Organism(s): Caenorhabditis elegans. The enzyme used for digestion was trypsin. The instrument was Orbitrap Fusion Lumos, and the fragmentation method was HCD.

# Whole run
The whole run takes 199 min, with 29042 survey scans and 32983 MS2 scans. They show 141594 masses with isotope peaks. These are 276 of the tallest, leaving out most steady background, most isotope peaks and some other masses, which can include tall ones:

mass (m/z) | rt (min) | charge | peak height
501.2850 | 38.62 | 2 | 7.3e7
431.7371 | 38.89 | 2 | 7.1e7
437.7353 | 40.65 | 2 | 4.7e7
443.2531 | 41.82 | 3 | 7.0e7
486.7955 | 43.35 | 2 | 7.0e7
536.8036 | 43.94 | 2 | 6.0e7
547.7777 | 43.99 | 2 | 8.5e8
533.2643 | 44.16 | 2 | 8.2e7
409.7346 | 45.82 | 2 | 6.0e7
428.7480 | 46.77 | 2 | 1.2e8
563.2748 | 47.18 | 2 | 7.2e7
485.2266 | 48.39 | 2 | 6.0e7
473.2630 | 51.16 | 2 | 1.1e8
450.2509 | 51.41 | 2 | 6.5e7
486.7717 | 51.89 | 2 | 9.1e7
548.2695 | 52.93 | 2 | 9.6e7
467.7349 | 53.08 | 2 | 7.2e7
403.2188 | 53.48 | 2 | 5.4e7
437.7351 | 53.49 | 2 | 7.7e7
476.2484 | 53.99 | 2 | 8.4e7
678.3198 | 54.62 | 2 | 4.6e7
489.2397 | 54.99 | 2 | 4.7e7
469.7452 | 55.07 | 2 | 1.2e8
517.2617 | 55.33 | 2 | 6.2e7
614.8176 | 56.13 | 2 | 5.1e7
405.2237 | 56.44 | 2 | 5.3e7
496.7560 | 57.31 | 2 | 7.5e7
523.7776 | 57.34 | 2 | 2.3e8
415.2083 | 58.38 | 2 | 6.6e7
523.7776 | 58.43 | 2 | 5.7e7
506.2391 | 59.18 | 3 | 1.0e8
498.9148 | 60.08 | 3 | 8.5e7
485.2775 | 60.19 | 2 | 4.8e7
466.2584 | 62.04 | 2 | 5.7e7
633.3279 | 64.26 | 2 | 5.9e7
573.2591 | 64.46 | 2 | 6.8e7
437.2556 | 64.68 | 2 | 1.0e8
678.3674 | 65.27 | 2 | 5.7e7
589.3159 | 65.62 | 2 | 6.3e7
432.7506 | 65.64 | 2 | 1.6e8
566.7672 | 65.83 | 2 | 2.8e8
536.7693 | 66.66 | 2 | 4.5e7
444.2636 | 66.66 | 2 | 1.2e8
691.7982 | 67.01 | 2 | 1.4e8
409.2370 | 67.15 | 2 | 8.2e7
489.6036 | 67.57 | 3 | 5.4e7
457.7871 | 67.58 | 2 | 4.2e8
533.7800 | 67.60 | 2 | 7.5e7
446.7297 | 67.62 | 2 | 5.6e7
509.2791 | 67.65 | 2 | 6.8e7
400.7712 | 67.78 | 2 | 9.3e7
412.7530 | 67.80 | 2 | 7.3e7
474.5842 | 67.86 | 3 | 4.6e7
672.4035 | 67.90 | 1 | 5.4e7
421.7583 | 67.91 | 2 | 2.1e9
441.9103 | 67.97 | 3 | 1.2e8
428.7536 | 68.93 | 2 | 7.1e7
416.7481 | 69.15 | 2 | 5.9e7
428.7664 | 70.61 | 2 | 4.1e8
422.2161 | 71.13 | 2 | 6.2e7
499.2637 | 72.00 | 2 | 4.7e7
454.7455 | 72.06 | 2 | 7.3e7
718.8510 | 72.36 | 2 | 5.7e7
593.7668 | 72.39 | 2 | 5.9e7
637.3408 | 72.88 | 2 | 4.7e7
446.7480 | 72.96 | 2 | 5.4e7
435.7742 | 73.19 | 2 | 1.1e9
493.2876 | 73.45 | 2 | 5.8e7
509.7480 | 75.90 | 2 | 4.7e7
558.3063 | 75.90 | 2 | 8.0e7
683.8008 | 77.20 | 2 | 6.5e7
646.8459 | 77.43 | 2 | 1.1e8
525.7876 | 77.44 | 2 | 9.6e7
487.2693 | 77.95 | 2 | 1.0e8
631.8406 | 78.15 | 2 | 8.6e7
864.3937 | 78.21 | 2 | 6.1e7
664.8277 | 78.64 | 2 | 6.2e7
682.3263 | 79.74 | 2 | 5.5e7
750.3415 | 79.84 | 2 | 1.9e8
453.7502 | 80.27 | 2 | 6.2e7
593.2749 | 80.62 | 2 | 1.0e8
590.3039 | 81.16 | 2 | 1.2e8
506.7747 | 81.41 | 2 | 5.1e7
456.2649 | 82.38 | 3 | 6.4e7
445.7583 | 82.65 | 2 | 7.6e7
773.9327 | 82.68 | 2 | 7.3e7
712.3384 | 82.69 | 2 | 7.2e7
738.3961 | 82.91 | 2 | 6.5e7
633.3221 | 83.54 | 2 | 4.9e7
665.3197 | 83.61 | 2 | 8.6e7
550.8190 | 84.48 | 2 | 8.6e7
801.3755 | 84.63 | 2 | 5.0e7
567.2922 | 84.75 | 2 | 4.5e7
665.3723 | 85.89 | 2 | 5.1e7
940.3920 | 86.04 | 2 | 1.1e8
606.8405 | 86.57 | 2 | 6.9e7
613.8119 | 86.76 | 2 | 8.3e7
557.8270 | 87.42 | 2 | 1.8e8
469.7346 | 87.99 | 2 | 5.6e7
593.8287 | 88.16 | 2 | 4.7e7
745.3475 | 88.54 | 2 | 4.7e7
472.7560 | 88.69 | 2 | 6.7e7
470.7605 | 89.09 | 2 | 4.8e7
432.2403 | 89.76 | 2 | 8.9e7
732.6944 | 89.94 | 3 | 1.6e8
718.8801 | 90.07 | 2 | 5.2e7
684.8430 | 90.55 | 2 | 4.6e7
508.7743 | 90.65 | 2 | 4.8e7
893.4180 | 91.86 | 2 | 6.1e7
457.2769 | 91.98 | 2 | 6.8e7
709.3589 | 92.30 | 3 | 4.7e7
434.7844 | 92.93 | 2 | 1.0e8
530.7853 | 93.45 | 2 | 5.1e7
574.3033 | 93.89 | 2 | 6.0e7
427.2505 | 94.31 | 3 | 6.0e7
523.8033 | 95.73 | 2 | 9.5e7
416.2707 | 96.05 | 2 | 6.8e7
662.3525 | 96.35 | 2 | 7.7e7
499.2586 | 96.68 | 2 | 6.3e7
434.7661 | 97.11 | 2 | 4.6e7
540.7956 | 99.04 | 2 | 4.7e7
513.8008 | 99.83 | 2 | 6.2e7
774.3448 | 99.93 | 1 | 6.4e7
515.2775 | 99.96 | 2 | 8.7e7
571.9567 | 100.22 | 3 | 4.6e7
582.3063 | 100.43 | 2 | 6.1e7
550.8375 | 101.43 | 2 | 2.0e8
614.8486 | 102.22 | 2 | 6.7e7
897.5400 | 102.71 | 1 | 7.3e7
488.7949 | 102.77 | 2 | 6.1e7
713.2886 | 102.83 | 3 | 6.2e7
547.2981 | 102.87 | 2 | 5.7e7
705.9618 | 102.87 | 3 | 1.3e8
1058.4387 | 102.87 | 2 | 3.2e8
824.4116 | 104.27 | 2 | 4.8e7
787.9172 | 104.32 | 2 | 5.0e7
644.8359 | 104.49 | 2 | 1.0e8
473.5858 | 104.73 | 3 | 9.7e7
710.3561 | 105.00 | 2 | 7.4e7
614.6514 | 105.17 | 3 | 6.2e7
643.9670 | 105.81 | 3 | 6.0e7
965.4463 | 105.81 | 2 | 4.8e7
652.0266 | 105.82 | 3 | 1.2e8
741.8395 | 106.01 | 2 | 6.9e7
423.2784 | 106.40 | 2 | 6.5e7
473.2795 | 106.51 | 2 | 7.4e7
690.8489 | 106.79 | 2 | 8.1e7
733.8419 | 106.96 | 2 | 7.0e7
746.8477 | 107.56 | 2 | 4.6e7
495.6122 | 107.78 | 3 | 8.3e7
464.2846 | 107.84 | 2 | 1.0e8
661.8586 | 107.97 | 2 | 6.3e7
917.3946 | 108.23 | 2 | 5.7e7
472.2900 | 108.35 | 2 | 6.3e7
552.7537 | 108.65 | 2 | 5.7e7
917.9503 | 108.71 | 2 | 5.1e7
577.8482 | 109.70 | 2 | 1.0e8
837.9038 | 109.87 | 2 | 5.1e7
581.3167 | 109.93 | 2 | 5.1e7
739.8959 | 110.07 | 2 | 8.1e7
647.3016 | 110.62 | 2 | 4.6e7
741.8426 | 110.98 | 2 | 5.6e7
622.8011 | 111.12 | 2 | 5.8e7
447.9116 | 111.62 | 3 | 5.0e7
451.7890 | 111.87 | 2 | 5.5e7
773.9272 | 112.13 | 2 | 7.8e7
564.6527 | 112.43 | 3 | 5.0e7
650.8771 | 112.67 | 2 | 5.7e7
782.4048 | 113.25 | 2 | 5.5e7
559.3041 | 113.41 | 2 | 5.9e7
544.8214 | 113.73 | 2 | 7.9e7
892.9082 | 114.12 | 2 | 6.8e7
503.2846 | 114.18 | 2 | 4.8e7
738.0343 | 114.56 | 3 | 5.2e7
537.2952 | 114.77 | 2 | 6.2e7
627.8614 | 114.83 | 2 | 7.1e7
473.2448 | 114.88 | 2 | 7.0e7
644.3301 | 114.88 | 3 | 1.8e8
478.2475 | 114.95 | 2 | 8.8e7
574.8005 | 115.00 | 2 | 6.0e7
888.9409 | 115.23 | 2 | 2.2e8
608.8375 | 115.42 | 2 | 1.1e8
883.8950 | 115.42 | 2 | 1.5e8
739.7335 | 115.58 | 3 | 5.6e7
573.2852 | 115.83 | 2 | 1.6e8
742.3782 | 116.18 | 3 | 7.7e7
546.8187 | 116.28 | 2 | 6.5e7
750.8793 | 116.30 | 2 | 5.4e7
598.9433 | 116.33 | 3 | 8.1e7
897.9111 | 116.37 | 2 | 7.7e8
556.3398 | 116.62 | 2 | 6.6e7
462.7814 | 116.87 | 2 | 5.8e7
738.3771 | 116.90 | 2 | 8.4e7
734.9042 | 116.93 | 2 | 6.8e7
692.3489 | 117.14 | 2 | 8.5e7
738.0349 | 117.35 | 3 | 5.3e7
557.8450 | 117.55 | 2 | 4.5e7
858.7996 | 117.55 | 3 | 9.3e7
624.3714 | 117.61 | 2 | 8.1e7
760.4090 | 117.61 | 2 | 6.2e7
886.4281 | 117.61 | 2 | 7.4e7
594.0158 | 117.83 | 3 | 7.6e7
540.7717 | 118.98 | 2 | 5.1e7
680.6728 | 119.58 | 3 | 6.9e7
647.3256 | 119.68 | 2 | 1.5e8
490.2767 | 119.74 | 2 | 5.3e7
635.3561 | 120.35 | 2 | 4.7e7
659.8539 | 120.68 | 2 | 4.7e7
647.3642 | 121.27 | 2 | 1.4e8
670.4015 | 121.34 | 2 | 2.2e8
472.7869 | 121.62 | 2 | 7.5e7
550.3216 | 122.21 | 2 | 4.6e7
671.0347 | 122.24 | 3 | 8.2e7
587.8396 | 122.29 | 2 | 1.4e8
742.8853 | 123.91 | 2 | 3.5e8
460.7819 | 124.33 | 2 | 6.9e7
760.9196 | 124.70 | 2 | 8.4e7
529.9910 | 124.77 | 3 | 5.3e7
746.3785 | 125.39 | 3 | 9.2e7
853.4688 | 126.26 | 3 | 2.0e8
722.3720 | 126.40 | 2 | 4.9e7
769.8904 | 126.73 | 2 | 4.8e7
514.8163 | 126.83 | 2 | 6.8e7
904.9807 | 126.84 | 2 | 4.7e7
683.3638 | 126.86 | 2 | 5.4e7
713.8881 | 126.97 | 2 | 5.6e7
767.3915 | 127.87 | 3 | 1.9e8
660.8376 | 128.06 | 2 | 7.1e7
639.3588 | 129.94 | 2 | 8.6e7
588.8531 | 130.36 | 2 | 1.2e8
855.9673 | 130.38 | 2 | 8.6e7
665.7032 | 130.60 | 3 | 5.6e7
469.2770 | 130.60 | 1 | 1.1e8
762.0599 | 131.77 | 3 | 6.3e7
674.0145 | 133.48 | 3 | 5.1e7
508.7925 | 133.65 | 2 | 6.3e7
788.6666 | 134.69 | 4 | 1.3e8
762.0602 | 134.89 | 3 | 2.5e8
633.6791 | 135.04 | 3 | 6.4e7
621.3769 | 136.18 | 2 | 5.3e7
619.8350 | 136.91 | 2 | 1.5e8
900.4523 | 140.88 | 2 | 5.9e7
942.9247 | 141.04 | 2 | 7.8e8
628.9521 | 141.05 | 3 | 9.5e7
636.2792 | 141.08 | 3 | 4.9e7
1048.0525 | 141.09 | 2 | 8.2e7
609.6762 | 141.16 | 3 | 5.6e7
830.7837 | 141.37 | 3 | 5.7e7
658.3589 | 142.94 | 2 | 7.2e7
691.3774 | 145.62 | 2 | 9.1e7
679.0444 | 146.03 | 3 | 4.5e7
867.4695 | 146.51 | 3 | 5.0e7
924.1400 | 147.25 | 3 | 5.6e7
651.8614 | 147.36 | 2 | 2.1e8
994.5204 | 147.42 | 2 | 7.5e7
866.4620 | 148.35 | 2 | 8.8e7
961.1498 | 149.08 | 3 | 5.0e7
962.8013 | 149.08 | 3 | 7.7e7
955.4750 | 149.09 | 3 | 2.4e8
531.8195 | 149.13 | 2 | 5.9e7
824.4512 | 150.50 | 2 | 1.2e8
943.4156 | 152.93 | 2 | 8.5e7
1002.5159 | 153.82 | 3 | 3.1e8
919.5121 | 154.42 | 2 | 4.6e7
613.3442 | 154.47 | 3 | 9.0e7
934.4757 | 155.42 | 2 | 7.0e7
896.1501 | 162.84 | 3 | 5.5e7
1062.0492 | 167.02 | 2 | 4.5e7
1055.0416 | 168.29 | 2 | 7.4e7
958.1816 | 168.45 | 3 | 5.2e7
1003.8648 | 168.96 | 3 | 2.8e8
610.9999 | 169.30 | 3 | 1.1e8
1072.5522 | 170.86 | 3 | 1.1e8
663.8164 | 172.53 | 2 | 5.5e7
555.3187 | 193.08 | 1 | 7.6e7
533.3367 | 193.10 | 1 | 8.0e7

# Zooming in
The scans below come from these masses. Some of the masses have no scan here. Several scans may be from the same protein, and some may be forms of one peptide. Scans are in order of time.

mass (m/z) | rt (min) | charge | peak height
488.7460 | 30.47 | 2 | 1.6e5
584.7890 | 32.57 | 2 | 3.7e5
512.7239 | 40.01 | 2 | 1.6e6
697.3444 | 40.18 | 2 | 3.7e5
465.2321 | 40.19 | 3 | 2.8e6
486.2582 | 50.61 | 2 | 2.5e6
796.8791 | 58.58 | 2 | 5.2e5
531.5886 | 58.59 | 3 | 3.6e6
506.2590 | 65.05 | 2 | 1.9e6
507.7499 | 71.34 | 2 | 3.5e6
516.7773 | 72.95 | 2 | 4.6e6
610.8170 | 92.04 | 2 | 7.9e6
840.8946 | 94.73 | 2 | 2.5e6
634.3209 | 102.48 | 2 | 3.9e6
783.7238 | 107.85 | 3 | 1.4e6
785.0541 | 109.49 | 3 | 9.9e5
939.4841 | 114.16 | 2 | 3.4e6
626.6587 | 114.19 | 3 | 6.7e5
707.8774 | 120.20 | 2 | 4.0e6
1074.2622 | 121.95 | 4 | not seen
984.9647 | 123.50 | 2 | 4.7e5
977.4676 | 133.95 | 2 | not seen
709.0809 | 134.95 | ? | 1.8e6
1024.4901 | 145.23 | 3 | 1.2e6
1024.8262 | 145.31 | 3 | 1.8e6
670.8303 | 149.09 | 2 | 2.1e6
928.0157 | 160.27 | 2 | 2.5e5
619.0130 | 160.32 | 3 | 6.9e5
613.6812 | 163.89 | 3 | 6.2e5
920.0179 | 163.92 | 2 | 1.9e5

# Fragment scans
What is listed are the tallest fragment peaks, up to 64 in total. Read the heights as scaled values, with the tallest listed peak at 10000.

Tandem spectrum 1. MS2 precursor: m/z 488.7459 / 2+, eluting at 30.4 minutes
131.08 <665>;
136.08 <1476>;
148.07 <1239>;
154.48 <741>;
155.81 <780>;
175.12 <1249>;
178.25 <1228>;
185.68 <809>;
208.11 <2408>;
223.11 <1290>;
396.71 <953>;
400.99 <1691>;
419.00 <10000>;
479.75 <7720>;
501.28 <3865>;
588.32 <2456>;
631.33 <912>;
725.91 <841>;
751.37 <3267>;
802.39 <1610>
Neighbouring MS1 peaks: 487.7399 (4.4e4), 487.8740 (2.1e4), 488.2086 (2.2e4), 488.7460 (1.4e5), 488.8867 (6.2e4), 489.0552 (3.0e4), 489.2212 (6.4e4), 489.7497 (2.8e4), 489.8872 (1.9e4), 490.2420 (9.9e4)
Best match: QPYSPQTR 90%
Source protein: Basement membrane proteoglycan (unc-52, Q06561)
Ion assignments: imm Y 136.08, y1+ 175.12, b2-H2O+ 208.11, precursor-H2O++ 479.75, y4+ 501.28, y5+ 588.32, y6+ 751.37

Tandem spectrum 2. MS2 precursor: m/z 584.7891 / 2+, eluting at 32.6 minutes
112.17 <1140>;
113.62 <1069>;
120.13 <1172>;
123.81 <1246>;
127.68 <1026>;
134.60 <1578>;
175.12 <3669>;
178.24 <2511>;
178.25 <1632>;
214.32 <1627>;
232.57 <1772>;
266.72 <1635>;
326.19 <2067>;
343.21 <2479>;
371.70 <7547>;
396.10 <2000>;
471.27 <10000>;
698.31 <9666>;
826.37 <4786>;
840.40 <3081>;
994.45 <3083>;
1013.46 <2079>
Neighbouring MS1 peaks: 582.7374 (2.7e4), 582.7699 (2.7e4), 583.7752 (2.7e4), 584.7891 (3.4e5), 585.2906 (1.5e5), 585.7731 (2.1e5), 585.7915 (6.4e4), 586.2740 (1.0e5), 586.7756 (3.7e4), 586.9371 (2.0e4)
Best match: [-17.0265]-QTVDRDQPAR 90%
Source protein: Basement membrane proteoglycan (unc-52, Q06561)
Ion assignments: y1+ 175.12, y3-NH3+ 326.19, y3+ 343.21, y6++ 371.70, y4+ 471.27, b6+ 698.31, b7+ 826.37, y7-NH3+ 840.40, b9+ 994.45

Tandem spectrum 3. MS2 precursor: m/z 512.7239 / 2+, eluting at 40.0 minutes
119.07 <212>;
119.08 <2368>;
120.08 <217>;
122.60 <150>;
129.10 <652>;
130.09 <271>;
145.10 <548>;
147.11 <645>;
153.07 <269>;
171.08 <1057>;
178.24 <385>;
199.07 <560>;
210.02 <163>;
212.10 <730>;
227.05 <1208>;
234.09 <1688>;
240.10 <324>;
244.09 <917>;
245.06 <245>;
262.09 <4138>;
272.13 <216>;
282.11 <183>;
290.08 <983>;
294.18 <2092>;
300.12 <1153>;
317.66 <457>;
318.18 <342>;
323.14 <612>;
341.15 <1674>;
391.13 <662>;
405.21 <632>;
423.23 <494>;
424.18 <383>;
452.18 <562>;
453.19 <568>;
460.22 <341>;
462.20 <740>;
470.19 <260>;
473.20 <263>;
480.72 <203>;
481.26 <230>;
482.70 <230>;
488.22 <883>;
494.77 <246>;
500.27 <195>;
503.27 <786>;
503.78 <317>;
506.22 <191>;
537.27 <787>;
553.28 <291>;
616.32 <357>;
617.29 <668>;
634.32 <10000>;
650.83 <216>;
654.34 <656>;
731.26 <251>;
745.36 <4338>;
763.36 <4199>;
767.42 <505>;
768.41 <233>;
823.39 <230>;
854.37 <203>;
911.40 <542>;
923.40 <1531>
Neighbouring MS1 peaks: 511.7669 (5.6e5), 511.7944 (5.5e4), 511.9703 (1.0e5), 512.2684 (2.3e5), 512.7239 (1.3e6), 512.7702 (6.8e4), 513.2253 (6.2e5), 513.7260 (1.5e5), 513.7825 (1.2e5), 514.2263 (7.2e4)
Best match: TC[+57.0215]EPNEFK 99%
Source protein: Basement membrane proteoglycan (unc-52, Q06561)
Ion assignments: imm F 120.08, y1-H2O+ 129.10, y1-NH3+ 130.09, y1+ 147.11, internal PN 212.10, a2+ 234.09, internal NE 244.09, b2+ 262.09, internal C[+57.0215]E 290.08, y2+ 294.18, y5++ 317.66, internal EPN-H2O 323.14, internal EPN 341.15, b3+ 391.13, y3-H2O+ 405.21, y3+ 423.23, y7-H2O++ 453.19, y7++ 462.20, internal EPNE 470.19, internal PNEF 488.22, y4+ 537.27, y5-H2O+ 616.32, y5+ 634.32, y6-H2O+ 745.36, y6+ 763.36, y7+ 923.40

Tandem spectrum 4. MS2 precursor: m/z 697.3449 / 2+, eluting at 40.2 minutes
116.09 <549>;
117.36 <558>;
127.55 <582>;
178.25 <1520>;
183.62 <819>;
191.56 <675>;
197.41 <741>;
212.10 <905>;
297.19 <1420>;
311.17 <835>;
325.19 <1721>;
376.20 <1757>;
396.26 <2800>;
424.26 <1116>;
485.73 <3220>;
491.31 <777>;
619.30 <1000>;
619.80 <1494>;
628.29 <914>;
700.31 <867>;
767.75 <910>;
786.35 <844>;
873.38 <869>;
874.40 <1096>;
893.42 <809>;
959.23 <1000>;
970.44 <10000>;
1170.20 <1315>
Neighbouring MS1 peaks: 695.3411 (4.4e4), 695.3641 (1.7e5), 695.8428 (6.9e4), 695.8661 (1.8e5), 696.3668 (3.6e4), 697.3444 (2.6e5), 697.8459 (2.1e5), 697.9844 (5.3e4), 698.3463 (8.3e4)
Best match: VGGPLPSSAHDSGGR 99%
Source protein: Basement membrane proteoglycan (unc-52, Q06561)
Ion assignments: internal GGP 212.10, b4+ 311.17, internal GGPL 325.19, y4+ 376.20, a5+ 396.26, b5+ 424.26, y10++ 485.73, y13++ 619.30, y13++ M+1 619.80, y6+ 628.29, y8+ 786.35, y9+ 873.38, y10+ 970.44

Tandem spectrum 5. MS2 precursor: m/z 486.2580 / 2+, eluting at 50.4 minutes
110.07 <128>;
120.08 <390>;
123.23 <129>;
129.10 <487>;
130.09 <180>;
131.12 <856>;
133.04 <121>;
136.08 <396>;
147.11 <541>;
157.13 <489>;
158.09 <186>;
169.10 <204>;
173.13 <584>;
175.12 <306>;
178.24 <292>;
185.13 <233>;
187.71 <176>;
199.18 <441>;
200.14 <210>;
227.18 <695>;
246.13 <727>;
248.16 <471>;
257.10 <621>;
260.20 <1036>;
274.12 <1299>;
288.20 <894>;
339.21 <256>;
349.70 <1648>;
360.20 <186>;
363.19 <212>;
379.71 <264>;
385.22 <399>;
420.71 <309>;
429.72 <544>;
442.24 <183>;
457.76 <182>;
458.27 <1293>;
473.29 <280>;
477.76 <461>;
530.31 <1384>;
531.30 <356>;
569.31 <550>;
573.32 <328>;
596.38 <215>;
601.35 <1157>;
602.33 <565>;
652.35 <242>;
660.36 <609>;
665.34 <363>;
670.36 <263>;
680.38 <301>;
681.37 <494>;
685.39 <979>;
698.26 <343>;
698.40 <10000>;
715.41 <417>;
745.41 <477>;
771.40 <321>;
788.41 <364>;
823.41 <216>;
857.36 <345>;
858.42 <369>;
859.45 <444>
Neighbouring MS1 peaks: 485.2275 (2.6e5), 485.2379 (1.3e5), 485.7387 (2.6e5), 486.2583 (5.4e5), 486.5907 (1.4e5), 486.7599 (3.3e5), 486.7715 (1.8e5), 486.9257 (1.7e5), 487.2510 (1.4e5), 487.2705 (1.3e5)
Best match: IC[+57.0215]PAGLQGR 99%
Source protein: Basement membrane proteoglycan (unc-52, Q06561)
Ion assignments: imm C(cam) 133.04, y1-NH3+ 158.09, internal PA 169.10, y1+ 175.12, a2+ 246.13, b2+ 274.12, internal PAGL 339.21, y7++ 349.70, y3+ 360.20, y8++ 429.72, y4+ 473.29, y5+ 530.31, y6+ 601.35, y7-NH3+ 681.37, y7+ 698.40, y8+ 858.42

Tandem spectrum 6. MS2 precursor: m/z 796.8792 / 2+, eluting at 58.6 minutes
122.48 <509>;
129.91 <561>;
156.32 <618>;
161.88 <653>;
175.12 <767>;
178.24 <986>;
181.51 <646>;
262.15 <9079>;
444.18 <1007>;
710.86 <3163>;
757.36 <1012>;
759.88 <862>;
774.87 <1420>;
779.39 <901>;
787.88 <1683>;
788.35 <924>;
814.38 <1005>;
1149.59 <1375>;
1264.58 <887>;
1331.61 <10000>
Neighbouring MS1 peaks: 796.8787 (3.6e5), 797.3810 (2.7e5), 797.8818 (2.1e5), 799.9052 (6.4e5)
Best match: GDRDQLELTTSDSR 90%
Source protein: Basement membrane proteoglycan (unc-52, Q06561)
Ion assignments: y1+ 175.12, y2+ 262.15, b4+ 444.18, y12++ 710.86, y7+ 779.39, precursor-H2O++ 787.88, b7+ 814.38, y10+ 1149.59, y11+ 1264.58, b12+ 1331.61

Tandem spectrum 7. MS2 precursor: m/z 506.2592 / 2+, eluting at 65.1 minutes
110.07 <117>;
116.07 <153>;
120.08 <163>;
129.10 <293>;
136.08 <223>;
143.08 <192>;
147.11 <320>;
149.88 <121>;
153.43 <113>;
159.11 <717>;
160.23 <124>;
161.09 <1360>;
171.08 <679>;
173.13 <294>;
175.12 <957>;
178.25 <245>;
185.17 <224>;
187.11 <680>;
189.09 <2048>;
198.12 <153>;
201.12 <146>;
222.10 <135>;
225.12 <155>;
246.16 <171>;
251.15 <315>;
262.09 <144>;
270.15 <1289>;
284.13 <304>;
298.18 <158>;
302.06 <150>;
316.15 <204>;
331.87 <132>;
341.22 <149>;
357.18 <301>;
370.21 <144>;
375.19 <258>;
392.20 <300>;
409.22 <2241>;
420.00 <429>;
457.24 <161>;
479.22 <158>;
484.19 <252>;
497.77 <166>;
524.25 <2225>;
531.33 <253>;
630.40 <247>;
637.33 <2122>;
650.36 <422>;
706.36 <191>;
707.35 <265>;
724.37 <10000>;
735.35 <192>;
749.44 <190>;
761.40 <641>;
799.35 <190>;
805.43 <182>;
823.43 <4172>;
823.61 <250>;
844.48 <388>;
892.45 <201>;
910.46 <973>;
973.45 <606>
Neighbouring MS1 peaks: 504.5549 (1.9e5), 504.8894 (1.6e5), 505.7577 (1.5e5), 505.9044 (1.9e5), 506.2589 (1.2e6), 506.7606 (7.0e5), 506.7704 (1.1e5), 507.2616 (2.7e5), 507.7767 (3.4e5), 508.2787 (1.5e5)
Best match: TSVSIDYAR 99%
Source protein: Basement membrane proteoglycan (unc-52, Q06561)
Ion assignments: imm Y 136.08, internal SV-CO 159.11, a2+ 161.09, b2-H2O+ 171.08, internal SI-CO 173.13, y1+ 175.12, internal SV 187.11, b2+ 189.09, internal SI 201.12, y2+ 246.16, b3-H2O+ 270.15, internal SID 316.15, b4-H2O+ 357.18, b4+ 375.19, y3-NH3+ 392.20, y3+ 409.22, y4+ 524.25, y5+ 637.33, y6-H2O+ 706.36, y6+ 724.37, y7-H2O+ 805.43, y7+ 823.43, y8-H2O+ 892.45, y8+ 910.46

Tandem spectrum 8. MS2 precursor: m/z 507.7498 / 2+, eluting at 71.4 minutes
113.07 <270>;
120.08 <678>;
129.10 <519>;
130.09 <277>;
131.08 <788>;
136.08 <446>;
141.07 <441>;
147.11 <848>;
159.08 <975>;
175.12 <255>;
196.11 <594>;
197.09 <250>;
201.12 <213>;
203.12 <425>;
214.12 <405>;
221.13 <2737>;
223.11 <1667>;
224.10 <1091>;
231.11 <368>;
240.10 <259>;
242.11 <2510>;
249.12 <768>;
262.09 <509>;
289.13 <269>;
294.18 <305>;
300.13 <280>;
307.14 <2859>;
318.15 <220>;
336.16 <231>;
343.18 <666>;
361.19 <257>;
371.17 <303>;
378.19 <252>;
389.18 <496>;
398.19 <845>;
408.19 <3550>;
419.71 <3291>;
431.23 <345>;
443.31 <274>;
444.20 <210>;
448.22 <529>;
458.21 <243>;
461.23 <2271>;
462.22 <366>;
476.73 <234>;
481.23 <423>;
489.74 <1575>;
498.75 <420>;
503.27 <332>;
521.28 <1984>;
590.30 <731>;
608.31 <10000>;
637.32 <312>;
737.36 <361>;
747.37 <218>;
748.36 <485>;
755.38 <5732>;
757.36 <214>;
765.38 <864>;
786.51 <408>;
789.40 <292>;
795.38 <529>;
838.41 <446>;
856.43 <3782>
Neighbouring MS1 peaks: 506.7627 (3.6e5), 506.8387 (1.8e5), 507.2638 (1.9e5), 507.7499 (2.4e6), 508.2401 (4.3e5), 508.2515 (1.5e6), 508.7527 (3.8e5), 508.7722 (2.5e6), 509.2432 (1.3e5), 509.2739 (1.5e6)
Best match: GTTFSLTC[+57.0215]K 99%
Source protein: Basement membrane proteoglycan (unc-52, Q06561)
Ion assignments: imm F 120.08, y1-H2O+ 129.10, y1-NH3+ 130.09, a2+ 131.08, b2-H2O+ 141.07, y1+ 147.11, b2+ 159.08, internal SL 201.12, internal TF-CO 221.13, internal TF-H2O 231.11, b3-H2O+ 242.11, internal TF 249.12, internal TC[+57.0215] 262.09, y2-H2O+ 289.13, y2+ 307.14, internal TFS-H2O 318.15, internal TFS 336.16, y6++ 378.19, b4-H2O+ 389.18, y3+ 408.19, y7-H2O++ 419.71, precursor-H2O++ 498.75, y4-H2O+ 503.27, y4+ 521.28, y5-H2O+ 590.30, y5+ 608.31, y6-H2O+ 737.36, y6+ 755.38, y7-H2O+ 838.41, y7+ 856.43

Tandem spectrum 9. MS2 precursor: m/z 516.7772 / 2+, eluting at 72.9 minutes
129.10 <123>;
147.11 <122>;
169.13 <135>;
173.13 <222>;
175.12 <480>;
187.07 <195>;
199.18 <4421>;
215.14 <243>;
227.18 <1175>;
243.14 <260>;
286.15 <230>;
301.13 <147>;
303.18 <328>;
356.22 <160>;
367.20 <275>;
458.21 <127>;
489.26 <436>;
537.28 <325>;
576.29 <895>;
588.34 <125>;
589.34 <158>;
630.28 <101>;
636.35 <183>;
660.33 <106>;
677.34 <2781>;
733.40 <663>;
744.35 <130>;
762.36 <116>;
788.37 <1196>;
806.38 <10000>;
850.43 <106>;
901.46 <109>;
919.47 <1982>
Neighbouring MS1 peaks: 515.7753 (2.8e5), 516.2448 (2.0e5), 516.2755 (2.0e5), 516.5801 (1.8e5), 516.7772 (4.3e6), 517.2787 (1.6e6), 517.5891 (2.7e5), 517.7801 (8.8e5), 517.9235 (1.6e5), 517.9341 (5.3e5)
Best match: IIETSWQR 99%
Source protein: Basement membrane proteoglycan (unc-52, Q06561)
Ion assignments: y1+ 175.12, a2+ 199.18, internal IE-CO 215.14, b2+ 227.18, internal IE 243.14, y2-NH3+ 286.15, y2+ 303.18, b3+ 356.22, y3+ 489.26, y4+ 576.29, y5+ 677.34, y6-H2O+ 788.37, y6+ 806.38, y7-H2O+ 901.46, y7+ 919.47

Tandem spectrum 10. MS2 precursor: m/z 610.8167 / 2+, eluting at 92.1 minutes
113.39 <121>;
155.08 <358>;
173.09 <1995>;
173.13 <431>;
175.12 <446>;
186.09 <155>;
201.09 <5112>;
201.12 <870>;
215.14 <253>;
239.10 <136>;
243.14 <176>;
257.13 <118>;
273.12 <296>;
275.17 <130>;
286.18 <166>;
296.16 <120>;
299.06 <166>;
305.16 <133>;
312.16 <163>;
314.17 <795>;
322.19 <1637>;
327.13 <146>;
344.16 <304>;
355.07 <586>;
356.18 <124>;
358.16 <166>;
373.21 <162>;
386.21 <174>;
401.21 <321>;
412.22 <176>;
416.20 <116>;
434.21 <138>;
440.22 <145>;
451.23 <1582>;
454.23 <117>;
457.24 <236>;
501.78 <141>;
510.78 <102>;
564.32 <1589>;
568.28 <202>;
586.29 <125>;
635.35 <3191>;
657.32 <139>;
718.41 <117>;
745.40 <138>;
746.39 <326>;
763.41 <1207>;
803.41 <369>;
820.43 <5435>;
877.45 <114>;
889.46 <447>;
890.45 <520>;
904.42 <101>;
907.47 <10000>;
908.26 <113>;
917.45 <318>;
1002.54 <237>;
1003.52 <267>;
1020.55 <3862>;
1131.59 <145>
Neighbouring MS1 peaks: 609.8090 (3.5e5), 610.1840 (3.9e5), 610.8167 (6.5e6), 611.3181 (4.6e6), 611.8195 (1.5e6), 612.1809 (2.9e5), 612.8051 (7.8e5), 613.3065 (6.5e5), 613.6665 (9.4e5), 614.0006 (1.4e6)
Best match: AELSGQAIEFR 99%
Source protein: Basement membrane proteoglycan (unc-52, Q06561)
Ion assignments: a2+ 173.09, internal LS-CO 173.13, y1+ 175.12, internal GQ 186.09, b2+ 201.09, internal LS 201.12, internal EL-CO 215.14, internal EL 243.14, internal GQA 257.13, internal SGQ 273.12, a3+ 286.18, b3-H2O+ 296.16, y2-NH3+ 305.16, b3+ 314.17, y2+ 322.19, internal SGQA 344.16, y6-H2O++ 373.21, internal LSGQ 386.21, b4+ 401.21, y3-NH3+ 434.21, b5-H2O+ 440.22, y3+ 451.23, y8++ 454.23, y9-H2O++ 501.78, y9++ 510.78, y4+ 564.32, b6-H2O+ 568.28, b6+ 586.29, y5+ 635.35, b7+ 657.32, y6-H2O+ 745.40, y6-NH3+ 746.39, y6+ 763.41, y7-NH3+ 803.41, y7+ 820.43, y8-H2O+ 889.46, y8-NH3+ 890.45, y8+ 907.47, y9-H2O+ 1002.54, y9-NH3+ 1003.52, y9+ 1020.55, y10-H2O+ 1131.59

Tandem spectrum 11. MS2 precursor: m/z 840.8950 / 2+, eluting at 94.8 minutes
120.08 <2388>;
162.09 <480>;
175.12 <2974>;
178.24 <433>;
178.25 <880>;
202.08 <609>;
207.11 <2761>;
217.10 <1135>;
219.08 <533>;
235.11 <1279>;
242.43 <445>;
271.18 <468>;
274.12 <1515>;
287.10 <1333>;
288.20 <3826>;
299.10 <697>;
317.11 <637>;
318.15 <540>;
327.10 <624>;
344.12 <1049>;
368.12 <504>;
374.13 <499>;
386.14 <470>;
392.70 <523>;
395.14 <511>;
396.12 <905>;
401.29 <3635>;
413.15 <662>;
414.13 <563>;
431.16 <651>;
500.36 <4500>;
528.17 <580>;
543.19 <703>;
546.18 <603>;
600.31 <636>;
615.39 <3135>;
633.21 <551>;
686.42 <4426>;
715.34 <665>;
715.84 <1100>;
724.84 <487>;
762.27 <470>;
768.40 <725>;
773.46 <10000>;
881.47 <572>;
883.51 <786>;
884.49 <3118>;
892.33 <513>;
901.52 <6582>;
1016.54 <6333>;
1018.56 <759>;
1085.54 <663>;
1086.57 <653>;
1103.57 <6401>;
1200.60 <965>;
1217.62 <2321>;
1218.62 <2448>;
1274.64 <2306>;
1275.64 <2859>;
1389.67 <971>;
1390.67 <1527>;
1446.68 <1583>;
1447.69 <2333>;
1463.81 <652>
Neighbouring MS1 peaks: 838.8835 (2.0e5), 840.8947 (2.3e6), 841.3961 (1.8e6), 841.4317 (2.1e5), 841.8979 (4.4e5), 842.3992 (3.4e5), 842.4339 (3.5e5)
Best match: FSGN[+0.9840]GNSDQSADVILR 98%
Source protein: Basement membrane proteoglycan (unc-52, Q06561)
Ion assignments: imm F 120.08, y1+ 175.12, internal NS 202.08, a2+ 207.11, b2-H2O+ 217.10, b2+ 235.11, y2-NH3+ 271.18, b3-H2O+ 274.12, internal N[+0.9840]GN 287.10, y2+ 288.20, internal NSD-H2O 299.10, internal NSD 317.11, internal GN[+0.9840]GN 344.12, internal N[+0.9840]GNS 374.13, y3+ 401.29, y4+ 500.36, y11-H2O++ 600.31, y5+ 615.39, y6+ 686.42, y14-NH3++ 715.34, y14-NH3++ M+1 715.84, b8-H2O+ 762.27, y7+ 773.46, y8-H2O+ 883.51, y8-NH3+ 884.49, y8+ 901.52, y9+ 1016.54, y10+ 1103.57, y11-NH3+ 1200.60, y11+ 1217.62, y11+ M+1 1218.62, y12+ 1274.64, y12+ M+1 1275.64, y13+ 1389.67, y13+ M+1 1390.67, y14+ 1446.68, y14+ M+1 1447.69

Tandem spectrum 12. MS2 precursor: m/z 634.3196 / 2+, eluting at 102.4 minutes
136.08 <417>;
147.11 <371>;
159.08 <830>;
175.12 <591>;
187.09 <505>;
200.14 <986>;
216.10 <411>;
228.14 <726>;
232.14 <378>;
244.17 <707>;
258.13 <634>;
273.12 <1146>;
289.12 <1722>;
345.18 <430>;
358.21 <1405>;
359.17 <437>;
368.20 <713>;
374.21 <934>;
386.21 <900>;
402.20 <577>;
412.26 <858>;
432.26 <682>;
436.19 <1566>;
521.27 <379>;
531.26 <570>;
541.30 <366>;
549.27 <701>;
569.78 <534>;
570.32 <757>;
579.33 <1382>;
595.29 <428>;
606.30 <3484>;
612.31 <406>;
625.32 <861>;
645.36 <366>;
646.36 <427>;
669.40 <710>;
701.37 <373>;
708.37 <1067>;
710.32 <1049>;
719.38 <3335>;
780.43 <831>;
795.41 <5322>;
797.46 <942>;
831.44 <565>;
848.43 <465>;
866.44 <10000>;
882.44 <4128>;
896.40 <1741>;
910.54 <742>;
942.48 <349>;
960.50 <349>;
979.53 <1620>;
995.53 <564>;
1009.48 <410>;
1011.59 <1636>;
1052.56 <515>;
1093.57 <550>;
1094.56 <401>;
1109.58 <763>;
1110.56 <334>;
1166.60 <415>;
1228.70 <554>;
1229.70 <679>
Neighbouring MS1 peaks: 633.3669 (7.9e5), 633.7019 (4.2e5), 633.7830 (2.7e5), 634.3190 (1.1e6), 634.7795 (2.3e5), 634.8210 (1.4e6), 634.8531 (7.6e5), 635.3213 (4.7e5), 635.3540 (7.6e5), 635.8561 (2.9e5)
Best match: TGGGLYLGLC[+57.0215]EK 99%
Source protein: Basement membrane proteoglycan (unc-52, Q06561)
Ion assignments: imm Y 136.08, y1+ 147.11, b2+ 159.08, b3+ 216.10, internal GGL 228.14, b4+ 273.12, a5+ 358.21, b5-H2O+ 368.20, b5+ 386.21, y3+ 436.19, a6+ 521.27, b6-H2O+ 531.26, b6+ 549.27, y5+ 606.30, precursor-H2O++ 625.32, b8-H2O+ 701.37, b8+ 719.38, y7+ 882.44, y8+ 995.53, y9+ 1052.56, y10+ 1109.58, y11+ 1166.60
Further peaks fit a co-eluting peptide: AWTIQVGTPAPK, charge 2, m/z 634.85; its peaks: y2+ 244.17, b2+ 258.13, b3+ 359.17, y4+ 412.26, y6+ 570.32, y7+ 669.40, y8+ 797.46, y9+ 910.54, y10+ 1011.59

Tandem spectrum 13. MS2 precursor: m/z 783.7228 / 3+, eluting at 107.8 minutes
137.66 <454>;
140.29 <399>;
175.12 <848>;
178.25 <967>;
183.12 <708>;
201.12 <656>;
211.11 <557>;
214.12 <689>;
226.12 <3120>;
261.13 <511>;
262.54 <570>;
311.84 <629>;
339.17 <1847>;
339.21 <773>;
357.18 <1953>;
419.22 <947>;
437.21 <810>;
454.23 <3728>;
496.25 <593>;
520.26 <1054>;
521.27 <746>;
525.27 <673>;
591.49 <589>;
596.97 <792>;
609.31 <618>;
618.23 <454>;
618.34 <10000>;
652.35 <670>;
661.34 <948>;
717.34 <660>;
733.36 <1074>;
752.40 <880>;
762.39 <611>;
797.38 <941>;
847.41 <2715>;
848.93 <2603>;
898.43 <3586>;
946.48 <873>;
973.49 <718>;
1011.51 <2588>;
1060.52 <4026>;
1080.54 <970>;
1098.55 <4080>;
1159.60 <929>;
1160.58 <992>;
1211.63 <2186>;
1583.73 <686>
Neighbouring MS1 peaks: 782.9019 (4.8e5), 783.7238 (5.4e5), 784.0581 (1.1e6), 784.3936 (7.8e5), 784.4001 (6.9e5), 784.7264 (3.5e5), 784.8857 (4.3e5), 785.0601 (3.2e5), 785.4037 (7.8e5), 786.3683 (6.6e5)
Best match: GAAPQIDPPNQTVNVNDPAQFR 90%
Source protein: Basement membrane proteoglycan (unc-52, Q06561)
Ion assignments: y1+ 175.12, internal QID 357.18, internal PPNQ 437.21, internal PQID 454.23, b6-NH3+ 521.27, y5+ 618.34, y7+ 847.41, y15++ 848.93, y8+ 946.48, y9+ 1060.52, y10+ 1159.60

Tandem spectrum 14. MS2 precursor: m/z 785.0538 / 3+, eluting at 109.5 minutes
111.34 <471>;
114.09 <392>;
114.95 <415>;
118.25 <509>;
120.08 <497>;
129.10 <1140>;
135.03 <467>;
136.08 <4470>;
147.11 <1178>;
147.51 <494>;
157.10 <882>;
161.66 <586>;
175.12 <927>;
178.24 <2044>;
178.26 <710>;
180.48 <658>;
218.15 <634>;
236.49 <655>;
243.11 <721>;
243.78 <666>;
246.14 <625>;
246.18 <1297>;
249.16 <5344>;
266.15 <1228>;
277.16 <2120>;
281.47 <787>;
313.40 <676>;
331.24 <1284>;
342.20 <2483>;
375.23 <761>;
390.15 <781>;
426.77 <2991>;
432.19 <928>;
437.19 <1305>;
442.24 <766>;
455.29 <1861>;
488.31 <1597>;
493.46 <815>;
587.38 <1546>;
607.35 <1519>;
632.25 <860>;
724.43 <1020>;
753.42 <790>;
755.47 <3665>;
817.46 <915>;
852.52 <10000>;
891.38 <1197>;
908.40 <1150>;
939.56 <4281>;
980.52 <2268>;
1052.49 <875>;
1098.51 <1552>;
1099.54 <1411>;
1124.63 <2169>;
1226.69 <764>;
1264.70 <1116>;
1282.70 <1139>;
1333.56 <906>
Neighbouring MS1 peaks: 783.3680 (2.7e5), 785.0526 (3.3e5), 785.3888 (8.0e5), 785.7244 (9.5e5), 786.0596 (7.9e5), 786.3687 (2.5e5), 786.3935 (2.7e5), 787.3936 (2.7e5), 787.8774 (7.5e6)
Best match: YIC[+57.0215]SAANQYGTGQSPPAVLEVK 99%
Source protein: Basement membrane proteoglycan (unc-52, Q06561)
Ion assignments: y1-H2O+ 129.10, imm Y 136.08, y1+ 147.11, internal NQ 243.11, y2+ 246.18, a2+ 249.16, internal PPA 266.15, b2+ 277.16, internal VLE 342.20, y3+ 375.23, internal C[+57.0215]SAA 390.15, y8++ 426.77, internal IC[+57.0215]SA 432.19, b3+ 437.19, y4+ 488.31, y5+ 587.38, internal PPAVLE 607.35, y7+ 755.47, y8+ 852.52, b8-NH3+ 891.38, b8+ 908.40, y9+ 939.56, y11+ 1124.63, y13-H2O+ 1264.70, y13+ 1282.70

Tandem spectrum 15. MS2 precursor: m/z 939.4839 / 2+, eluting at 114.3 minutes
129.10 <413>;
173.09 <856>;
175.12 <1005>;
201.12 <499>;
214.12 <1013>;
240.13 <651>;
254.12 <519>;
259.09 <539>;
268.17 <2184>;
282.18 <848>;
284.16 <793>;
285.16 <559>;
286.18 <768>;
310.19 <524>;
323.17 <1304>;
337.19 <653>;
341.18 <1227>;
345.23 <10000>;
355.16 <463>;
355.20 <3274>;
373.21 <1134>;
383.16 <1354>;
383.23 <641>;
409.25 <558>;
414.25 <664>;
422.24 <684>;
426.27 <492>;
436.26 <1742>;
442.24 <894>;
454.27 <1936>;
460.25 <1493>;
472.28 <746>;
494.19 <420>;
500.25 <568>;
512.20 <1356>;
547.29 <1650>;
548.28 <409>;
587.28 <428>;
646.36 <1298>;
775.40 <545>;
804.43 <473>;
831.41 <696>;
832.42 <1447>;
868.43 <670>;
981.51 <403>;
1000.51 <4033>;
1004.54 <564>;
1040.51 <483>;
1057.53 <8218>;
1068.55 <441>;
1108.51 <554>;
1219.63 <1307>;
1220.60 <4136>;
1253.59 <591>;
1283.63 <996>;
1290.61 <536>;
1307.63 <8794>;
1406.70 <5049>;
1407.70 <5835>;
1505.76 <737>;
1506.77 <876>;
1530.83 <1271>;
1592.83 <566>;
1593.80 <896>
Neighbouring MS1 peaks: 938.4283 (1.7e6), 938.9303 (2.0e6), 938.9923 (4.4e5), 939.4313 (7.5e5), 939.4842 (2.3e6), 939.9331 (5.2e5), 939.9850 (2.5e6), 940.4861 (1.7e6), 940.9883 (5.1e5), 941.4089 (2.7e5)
Best match: ATLSVVSYGPQEVSN[+0.9840]GLR 99%
Source protein: Basement membrane proteoglycan (unc-52, Q06561)
Ion assignments: b2+ 173.09, y1+ 175.12, internal LS 201.12, b3-H2O+ 268.17, b3+ 286.18, y3+ 345.23, internal PQE 355.16, b4-H2O+ 355.20, b4+ 373.21, y4-H2O+ 442.24, b5-H2O+ 454.27, y4+ 460.25, b5+ 472.28, y5+ 547.29, y6+ 646.36, y7+ 775.40, y9+ 1000.51, y10-NH3+ 1040.51, y10+ 1057.53, y11+ 1220.60, y12-NH3+ 1290.61, y12+ 1307.63, y13+ 1406.70, y13+ M+1 1407.70, y14+ 1505.76, y14+ M+1 1506.77

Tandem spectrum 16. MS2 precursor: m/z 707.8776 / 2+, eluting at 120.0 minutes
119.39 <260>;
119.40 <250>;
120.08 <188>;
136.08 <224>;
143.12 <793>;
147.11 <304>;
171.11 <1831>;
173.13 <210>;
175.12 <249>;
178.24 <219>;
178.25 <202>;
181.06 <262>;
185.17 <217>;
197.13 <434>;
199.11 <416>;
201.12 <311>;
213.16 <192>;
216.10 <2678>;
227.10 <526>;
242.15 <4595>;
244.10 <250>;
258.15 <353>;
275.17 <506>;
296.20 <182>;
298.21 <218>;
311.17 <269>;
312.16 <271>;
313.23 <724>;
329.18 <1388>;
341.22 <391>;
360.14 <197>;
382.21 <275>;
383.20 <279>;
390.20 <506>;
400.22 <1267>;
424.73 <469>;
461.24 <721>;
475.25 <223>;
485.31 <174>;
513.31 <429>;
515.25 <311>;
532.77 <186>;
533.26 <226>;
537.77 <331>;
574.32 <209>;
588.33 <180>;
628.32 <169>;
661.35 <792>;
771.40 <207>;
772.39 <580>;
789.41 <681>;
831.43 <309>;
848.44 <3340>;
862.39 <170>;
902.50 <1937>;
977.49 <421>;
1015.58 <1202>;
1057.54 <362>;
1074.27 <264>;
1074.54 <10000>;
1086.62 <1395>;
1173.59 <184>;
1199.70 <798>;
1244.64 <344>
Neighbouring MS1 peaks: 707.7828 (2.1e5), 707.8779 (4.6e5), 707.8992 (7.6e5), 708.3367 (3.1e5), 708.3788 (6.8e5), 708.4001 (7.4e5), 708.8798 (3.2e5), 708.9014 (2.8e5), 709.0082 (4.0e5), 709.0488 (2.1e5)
Best match: AVAVPEPYINWR 99%
Source protein: Basement membrane proteoglycan (unc-52, Q06561)
Ion assignments: imm Y 136.08, a2+ 143.12, b2+ 171.11, y1+ 175.12, internal VP 197.13, internal PE-CO 199.11, internal PE 227.10, b3+ 242.15, a4+ 313.23, b4+ 341.22, y6++ 424.73, y3+ 475.25, y8++ 537.77, y4+ 588.33, y6-NH3+ 831.43, y6+ 848.44, y7+ 977.49, y8+ 1074.54, y9+ 1173.59, y10+ 1244.64
Further peaks fit a co-eluting peptide: SQLAIIQSLADQK, charge 2, m/z 707.90; its peaks: y1+ 147.11, b2+ 216.10, y2+ 275.17, b3+ 329.18, y3+ 390.20, b4+ 400.22, y4+ 461.24, b5+ 513.31, y5+ 574.32, y6+ 661.35, y7+ 789.41, y8+ 902.50, y9+ 1015.58, y10+ 1086.62, y11+ 1199.70

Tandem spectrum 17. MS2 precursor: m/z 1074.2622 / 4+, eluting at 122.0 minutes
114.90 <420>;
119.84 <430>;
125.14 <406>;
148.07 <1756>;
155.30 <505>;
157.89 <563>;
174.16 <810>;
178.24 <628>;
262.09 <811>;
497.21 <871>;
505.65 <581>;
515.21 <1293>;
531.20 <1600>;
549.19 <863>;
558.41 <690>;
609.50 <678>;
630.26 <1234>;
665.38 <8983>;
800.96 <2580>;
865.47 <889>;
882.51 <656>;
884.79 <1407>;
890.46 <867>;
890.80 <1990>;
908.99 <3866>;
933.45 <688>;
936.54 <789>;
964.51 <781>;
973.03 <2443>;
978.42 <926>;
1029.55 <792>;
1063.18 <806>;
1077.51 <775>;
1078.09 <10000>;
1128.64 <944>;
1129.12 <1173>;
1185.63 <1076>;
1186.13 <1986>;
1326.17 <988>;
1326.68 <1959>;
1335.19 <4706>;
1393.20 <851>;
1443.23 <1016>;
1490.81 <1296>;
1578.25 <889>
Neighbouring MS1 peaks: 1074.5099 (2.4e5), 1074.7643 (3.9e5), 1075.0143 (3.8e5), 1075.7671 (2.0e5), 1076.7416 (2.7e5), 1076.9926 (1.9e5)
Best match: ASDQEVGQYVC[+57.0215]TATDPSDNTPLQSEPVQLNIRDPAPPQR 90%
Source protein: Basement membrane proteoglycan (unc-52, Q06561)
Ion assignments: internal PSDNT 515.21, b5+ 531.20, b6+ 630.26, y6+ 665.38, y14++ 800.96, y15++ 865.47, y24+++ 890.46, y16++ 908.99, y17-NH3++ 964.51, y17++ 973.03, b9+ 978.42, y18++ 1029.55, y19++ 1078.09, y21++ 1185.63, y21++ M+1 1186.13, y24-H2O++ 1326.17, y24-NH3++ 1326.68, y24++ 1335.19, y26++ 1443.23

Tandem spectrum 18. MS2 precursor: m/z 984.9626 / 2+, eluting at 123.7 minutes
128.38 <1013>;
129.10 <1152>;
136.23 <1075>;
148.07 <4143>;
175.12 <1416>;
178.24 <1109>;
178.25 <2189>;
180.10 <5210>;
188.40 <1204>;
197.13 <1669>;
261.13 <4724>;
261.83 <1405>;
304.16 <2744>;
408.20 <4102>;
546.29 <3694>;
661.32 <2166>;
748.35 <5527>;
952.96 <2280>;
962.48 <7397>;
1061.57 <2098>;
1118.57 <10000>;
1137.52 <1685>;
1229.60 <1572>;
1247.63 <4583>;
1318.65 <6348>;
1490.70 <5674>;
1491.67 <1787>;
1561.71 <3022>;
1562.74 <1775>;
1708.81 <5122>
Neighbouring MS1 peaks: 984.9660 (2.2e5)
Best match: LM[+15.9949]FAGDAEGVTISDIEER 99%
Source protein: Basement membrane proteoglycan (unc-52, Q06561)
Ion assignments: y1+ 175.12, b2-CH4SO+ 197.13, b2+ 261.13, y2+ 304.16, b3+ 408.20, y4+ 546.29, y5+ 661.32, y6+ 748.35, y8+ 962.48, y10+ 1118.57, y11-H2O+ 1229.60, y11+ 1247.63, y12+ 1318.65, y14+ 1490.70, y16+ 1708.81

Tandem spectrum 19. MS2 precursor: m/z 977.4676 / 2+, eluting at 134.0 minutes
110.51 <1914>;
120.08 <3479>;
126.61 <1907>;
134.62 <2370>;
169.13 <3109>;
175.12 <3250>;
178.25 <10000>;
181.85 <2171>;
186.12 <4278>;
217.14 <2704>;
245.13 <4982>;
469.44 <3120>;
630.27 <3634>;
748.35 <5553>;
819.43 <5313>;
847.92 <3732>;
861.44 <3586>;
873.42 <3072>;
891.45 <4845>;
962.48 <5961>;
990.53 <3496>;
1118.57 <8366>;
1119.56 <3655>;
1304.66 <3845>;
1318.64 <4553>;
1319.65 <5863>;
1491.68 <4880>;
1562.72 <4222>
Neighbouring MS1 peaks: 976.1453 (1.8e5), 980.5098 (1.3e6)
Best match: LMFAGDAEGVTISDIEER picked at isotope +1 90%
Source protein: Basement membrane proteoglycan (unc-52, Q06561)
Ion assignments: imm F 120.08, y1+ 175.12, a2+ 217.14, b2+ 245.13, y6+ 748.35, y7+ 861.44, y8+ 962.48, y10+ 1118.57, y12+ 1318.64, y12+ M+1 1319.65

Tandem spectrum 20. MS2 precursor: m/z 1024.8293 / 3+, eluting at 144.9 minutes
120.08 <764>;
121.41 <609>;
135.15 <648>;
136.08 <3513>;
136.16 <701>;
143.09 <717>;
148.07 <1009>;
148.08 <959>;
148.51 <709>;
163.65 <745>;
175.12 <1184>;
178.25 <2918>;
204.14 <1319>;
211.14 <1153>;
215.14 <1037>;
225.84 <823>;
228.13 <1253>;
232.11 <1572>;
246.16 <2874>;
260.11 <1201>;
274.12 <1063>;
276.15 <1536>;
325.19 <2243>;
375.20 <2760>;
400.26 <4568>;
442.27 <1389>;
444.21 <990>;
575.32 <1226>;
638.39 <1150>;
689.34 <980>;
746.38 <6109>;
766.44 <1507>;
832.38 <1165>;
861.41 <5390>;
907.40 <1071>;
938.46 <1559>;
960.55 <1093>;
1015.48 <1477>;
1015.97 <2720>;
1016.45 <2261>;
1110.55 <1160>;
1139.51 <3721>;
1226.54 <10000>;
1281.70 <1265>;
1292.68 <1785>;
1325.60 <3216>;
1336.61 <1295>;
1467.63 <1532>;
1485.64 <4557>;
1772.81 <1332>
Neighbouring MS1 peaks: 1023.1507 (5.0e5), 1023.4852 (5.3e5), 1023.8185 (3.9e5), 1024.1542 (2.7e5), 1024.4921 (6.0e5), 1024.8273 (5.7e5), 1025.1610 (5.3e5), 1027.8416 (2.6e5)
Best match: LTINPVQLSDAGTYIC[+57.0215]VSDYN[+0.9840]GNTVEAR picked at isotope +1 90%
Source protein: Basement membrane proteoglycan (unc-52, Q06561)
Ion assignments: imm Y 136.08, y1+ 175.12, b2+ 215.14, internal IN 228.13, internal C[+57.0215]V-CO 232.11, y2+ 246.16, internal C[+57.0215]V 260.11, internal IC[+57.0215] 274.12, internal INP 325.19, y3+ 375.20, b4+ 442.27, internal QLSD 444.21, y5+ 575.32, b6+ 638.39, y7+ 746.38, y8+ 861.41, y10+ 1139.51, y11+ 1226.54, b13-H2O+ 1292.68, y12+ 1325.60, y13-H2O+ 1467.63, y13+ 1485.64

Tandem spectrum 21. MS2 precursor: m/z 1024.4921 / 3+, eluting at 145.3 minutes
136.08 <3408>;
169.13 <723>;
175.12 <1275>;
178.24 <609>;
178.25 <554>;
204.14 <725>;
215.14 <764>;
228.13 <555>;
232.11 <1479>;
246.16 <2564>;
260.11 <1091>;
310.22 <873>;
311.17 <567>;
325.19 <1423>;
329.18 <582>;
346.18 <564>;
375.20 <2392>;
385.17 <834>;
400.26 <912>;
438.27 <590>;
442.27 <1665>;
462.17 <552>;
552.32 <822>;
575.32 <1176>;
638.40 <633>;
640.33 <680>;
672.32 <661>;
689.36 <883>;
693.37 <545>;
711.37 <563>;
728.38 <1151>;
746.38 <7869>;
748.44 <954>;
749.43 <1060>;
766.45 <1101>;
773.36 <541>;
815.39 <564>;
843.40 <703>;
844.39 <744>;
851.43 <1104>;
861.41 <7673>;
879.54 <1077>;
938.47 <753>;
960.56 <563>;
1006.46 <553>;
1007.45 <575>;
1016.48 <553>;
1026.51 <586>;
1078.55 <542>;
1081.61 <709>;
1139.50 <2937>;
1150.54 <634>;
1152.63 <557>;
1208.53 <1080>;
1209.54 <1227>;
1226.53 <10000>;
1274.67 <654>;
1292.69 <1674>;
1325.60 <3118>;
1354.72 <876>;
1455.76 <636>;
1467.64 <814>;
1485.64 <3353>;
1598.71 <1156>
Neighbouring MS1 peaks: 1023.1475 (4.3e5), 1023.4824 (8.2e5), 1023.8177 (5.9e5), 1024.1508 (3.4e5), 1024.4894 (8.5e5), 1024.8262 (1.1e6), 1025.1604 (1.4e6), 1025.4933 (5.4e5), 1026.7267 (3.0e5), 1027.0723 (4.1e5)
Best match: LTINPVQLSDAGTYIC[+57.0215]VSDYN[+0.9840]GNTVEAR 99%
Source protein: Basement membrane proteoglycan (unc-52, Q06561)
Ion assignments: imm Y 136.08, y1+ 175.12, b2+ 215.14, internal IN 228.13, internal C[+57.0215]V-CO 232.11, y2+ 246.16, internal C[+57.0215]V 260.11, b3-H2O+ 310.22, internal NPV 311.17, internal INP 325.19, internal TIN 329.18, y3+ 375.20, internal PVQL 438.27, b4+ 442.27, internal C[+57.0215]VSD 462.17, y5+ 575.32, b6+ 638.40, internal PVQLSD 640.33, y6+ 689.36, y7-H2O+ 728.38, y7+ 746.38, b7-H2O+ 748.44, b7+ 766.45, y8-H2O+ 843.40, y8+ 861.41, b8+ 879.54, y9-H2O+ 1006.46, y9-NH3+ 1007.45, y10+ 1139.50, b11+ 1152.63, y11-H2O+ 1208.53, y11-H2O+ M+1 1209.54, y11+ 1226.53, b13-H2O+ 1292.69, y12+ 1325.60, b14-H2O+ 1455.76, y13-H2O+ 1467.64, y13+ 1485.64, y14+ 1598.71

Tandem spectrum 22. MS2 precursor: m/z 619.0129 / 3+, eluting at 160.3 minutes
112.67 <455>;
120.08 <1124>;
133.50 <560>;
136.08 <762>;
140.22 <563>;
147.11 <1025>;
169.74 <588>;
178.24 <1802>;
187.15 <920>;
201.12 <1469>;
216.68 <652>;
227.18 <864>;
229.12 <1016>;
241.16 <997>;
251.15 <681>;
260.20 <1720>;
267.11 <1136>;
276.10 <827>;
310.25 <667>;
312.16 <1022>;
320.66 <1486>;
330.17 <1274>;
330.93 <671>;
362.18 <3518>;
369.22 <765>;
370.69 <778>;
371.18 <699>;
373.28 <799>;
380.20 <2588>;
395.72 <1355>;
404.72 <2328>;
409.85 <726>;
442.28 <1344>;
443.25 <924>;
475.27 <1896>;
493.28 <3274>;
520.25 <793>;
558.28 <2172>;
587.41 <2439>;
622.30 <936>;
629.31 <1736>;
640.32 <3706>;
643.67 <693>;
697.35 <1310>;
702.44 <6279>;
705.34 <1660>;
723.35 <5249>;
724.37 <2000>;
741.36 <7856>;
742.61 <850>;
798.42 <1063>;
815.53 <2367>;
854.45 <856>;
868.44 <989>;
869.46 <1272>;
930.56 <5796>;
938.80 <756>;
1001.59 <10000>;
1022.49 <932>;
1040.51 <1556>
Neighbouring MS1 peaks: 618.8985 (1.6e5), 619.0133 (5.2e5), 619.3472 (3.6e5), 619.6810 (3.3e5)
Best match: EHLLM[+15.9949]TLADLDTLLIK 99%
Source protein: Basement membrane proteoglycan (unc-52, Q06561)
Ion assignments: y1+ 147.11, y3++ 187.15, internal DL-CO 201.12, internal LL 227.18, internal DL 229.12, y2+ 260.20, b2+ 267.11, b5++ 320.66, b3-H2O+ 362.18, b6++ 371.18, y3+ 373.28, b3+ 380.20, internal LDTL 443.25, b4-H2O+ 475.27, b4+ 493.28, y5+ 587.41, b5-H2O+ 622.30, b5+ 640.32, y6+ 702.44, b6-H2O+ 723.35, b6+ 741.36, b14++ 798.42, y7+ 815.53, b7+ 854.45, y8+ 930.56, y9+ 1001.59, b9-H2O+ 1022.49, b9+ 1040.51

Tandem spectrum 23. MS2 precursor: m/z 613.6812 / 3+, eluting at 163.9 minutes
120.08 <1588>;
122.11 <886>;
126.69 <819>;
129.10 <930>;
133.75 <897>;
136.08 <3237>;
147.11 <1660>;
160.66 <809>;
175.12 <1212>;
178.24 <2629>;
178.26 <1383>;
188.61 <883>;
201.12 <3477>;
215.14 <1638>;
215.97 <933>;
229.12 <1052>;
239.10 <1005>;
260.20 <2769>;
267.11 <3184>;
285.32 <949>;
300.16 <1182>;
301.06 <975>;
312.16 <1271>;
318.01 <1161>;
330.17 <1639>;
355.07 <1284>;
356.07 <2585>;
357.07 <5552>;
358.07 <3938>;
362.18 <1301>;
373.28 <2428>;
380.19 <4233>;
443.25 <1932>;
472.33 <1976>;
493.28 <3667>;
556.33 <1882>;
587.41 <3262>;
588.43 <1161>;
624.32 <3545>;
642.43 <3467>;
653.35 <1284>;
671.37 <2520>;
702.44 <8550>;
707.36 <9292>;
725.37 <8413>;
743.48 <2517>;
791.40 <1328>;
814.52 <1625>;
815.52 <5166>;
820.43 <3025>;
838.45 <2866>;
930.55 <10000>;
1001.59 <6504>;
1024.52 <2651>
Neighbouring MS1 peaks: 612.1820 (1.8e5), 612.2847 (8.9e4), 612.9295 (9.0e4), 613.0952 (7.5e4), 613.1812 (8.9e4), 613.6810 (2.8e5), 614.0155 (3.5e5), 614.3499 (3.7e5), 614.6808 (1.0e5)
Compared with scan 22, the neutral mass is about 16.00 Da lighter. Shared peaks include that scan's y1+, y2+, y3+, y5+, y6+, y7+, y8+ and y9+. Shifted by that mass: that scan's b5+ to 624.32, b6+ to 725.37, b7+ to 838.45, b9+ to 1024.52.
Best match: EHLLMTLADLDTLLIK 98%
Source protein: Basement membrane proteoglycan (unc-52, Q06561)
Ion assignments: y1-H2O+ 129.10, y1+ 147.11, internal DL-CO 201.12, internal TL 215.14, internal DL 229.12, y2+ 260.20, b2+ 267.11, internal LAD 300.16, internal LDT-H2O 312.16, internal LDT 330.17, b3-H2O+ 362.18, y3+ 373.28, b3+ 380.19, internal LDTL 443.25, b4+ 493.28, y5+ 587.41, b5+ 624.32, y6+ 702.44, b6-H2O+ 707.36, b6+ 725.37, y7+ 815.52, b7-H2O+ 820.43, b7+ 838.45, y8+ 930.55, y9+ 1001.59, b9+ 1024.52

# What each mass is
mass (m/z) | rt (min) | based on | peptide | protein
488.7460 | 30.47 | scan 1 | QPYSPQTR | unc-52
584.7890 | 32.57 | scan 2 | [-17.0265]-QTVDRDQPAR | unc-52
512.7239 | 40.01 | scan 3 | TC[+57.0215]EPNEFK | unc-52
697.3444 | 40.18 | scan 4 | VGGPLPSSAHDSGGR | unc-52
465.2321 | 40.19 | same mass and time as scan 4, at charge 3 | VGGPLPSSAHDSGGR | unc-52
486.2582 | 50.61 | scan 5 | IC[+57.0215]PAGLQGR | unc-52
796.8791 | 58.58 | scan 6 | GDRDQLELTTSDSR | unc-52
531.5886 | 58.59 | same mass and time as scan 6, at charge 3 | GDRDQLELTTSDSR | unc-52
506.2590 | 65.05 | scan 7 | TSVSIDYAR | unc-52
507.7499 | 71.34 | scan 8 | GTTFSLTC[+57.0215]K | unc-52
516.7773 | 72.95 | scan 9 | IIETSWQR | unc-52
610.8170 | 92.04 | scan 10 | AELSGQAIEFR | unc-52
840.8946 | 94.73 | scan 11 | FSGN[+0.9840]GNSDQSADVILR | unc-52
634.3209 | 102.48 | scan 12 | TGGGLYLGLC[+57.0215]EK | unc-52
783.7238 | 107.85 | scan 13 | GAAPQIDPPNQTVNVNDPAQFR | unc-52
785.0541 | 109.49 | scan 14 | YIC[+57.0215]SAANQYGTGQSPPAVLEVK | unc-52
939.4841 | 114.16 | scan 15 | ATLSVVSYGPQEVSN[+0.9840]GLR | unc-52
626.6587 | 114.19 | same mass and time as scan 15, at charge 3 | ATLSVVSYGPQEVSN[+0.9840]GLR | unc-52
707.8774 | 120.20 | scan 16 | AVAVPEPYINWR | unc-52
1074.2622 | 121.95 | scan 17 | ASDQEVGQYVC[+57.0215]TATDPSDNTPLQSEPVQLNIRDPAPPQR | unc-52
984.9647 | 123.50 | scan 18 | LM[+15.9949]FAGDAEGVTISDIEER | unc-52
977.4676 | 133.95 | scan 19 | LMFAGDAEGVTISDIEER picked at isotope +1 | unc-52
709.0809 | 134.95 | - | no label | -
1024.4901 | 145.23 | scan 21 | LTINPVQLSDAGTYIC[+57.0215]VSDYN[+0.9840]GNTVEAR | unc-52
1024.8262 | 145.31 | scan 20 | LTINPVQLSDAGTYIC[+57.0215]VSDYN[+0.9840]GNTVEAR picked at isotope +1 | unc-52
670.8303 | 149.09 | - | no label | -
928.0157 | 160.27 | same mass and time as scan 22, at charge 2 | EHLLM[+15.9949]TLADLDTLLIK | unc-52
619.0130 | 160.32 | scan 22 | EHLLM[+15.9949]TLADLDTLLIK | unc-52
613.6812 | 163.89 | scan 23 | EHLLMTLADLDTLLIK | unc-52
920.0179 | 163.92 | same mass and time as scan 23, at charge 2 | EHLLMTLADLDTLLIK | unc-52

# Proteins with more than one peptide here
- Scans 1, 2, 3, 4, 5, 6, 7, 8, 9, 10, 11, 12, 13, 14, 15, 16, 17, 18, 19, 20, 21, 22 and 23: 20 peptides of Basement membrane proteoglycan (unc-52, Q06561). These scans cover residues 84-144, 189-196, 286-306, 453-470, 738-779, 815-830, 856-863, 872-887, 943-954, 1081-1089, 1292-1313, 1326-1335 and 1374-1434 of its 3375 residues.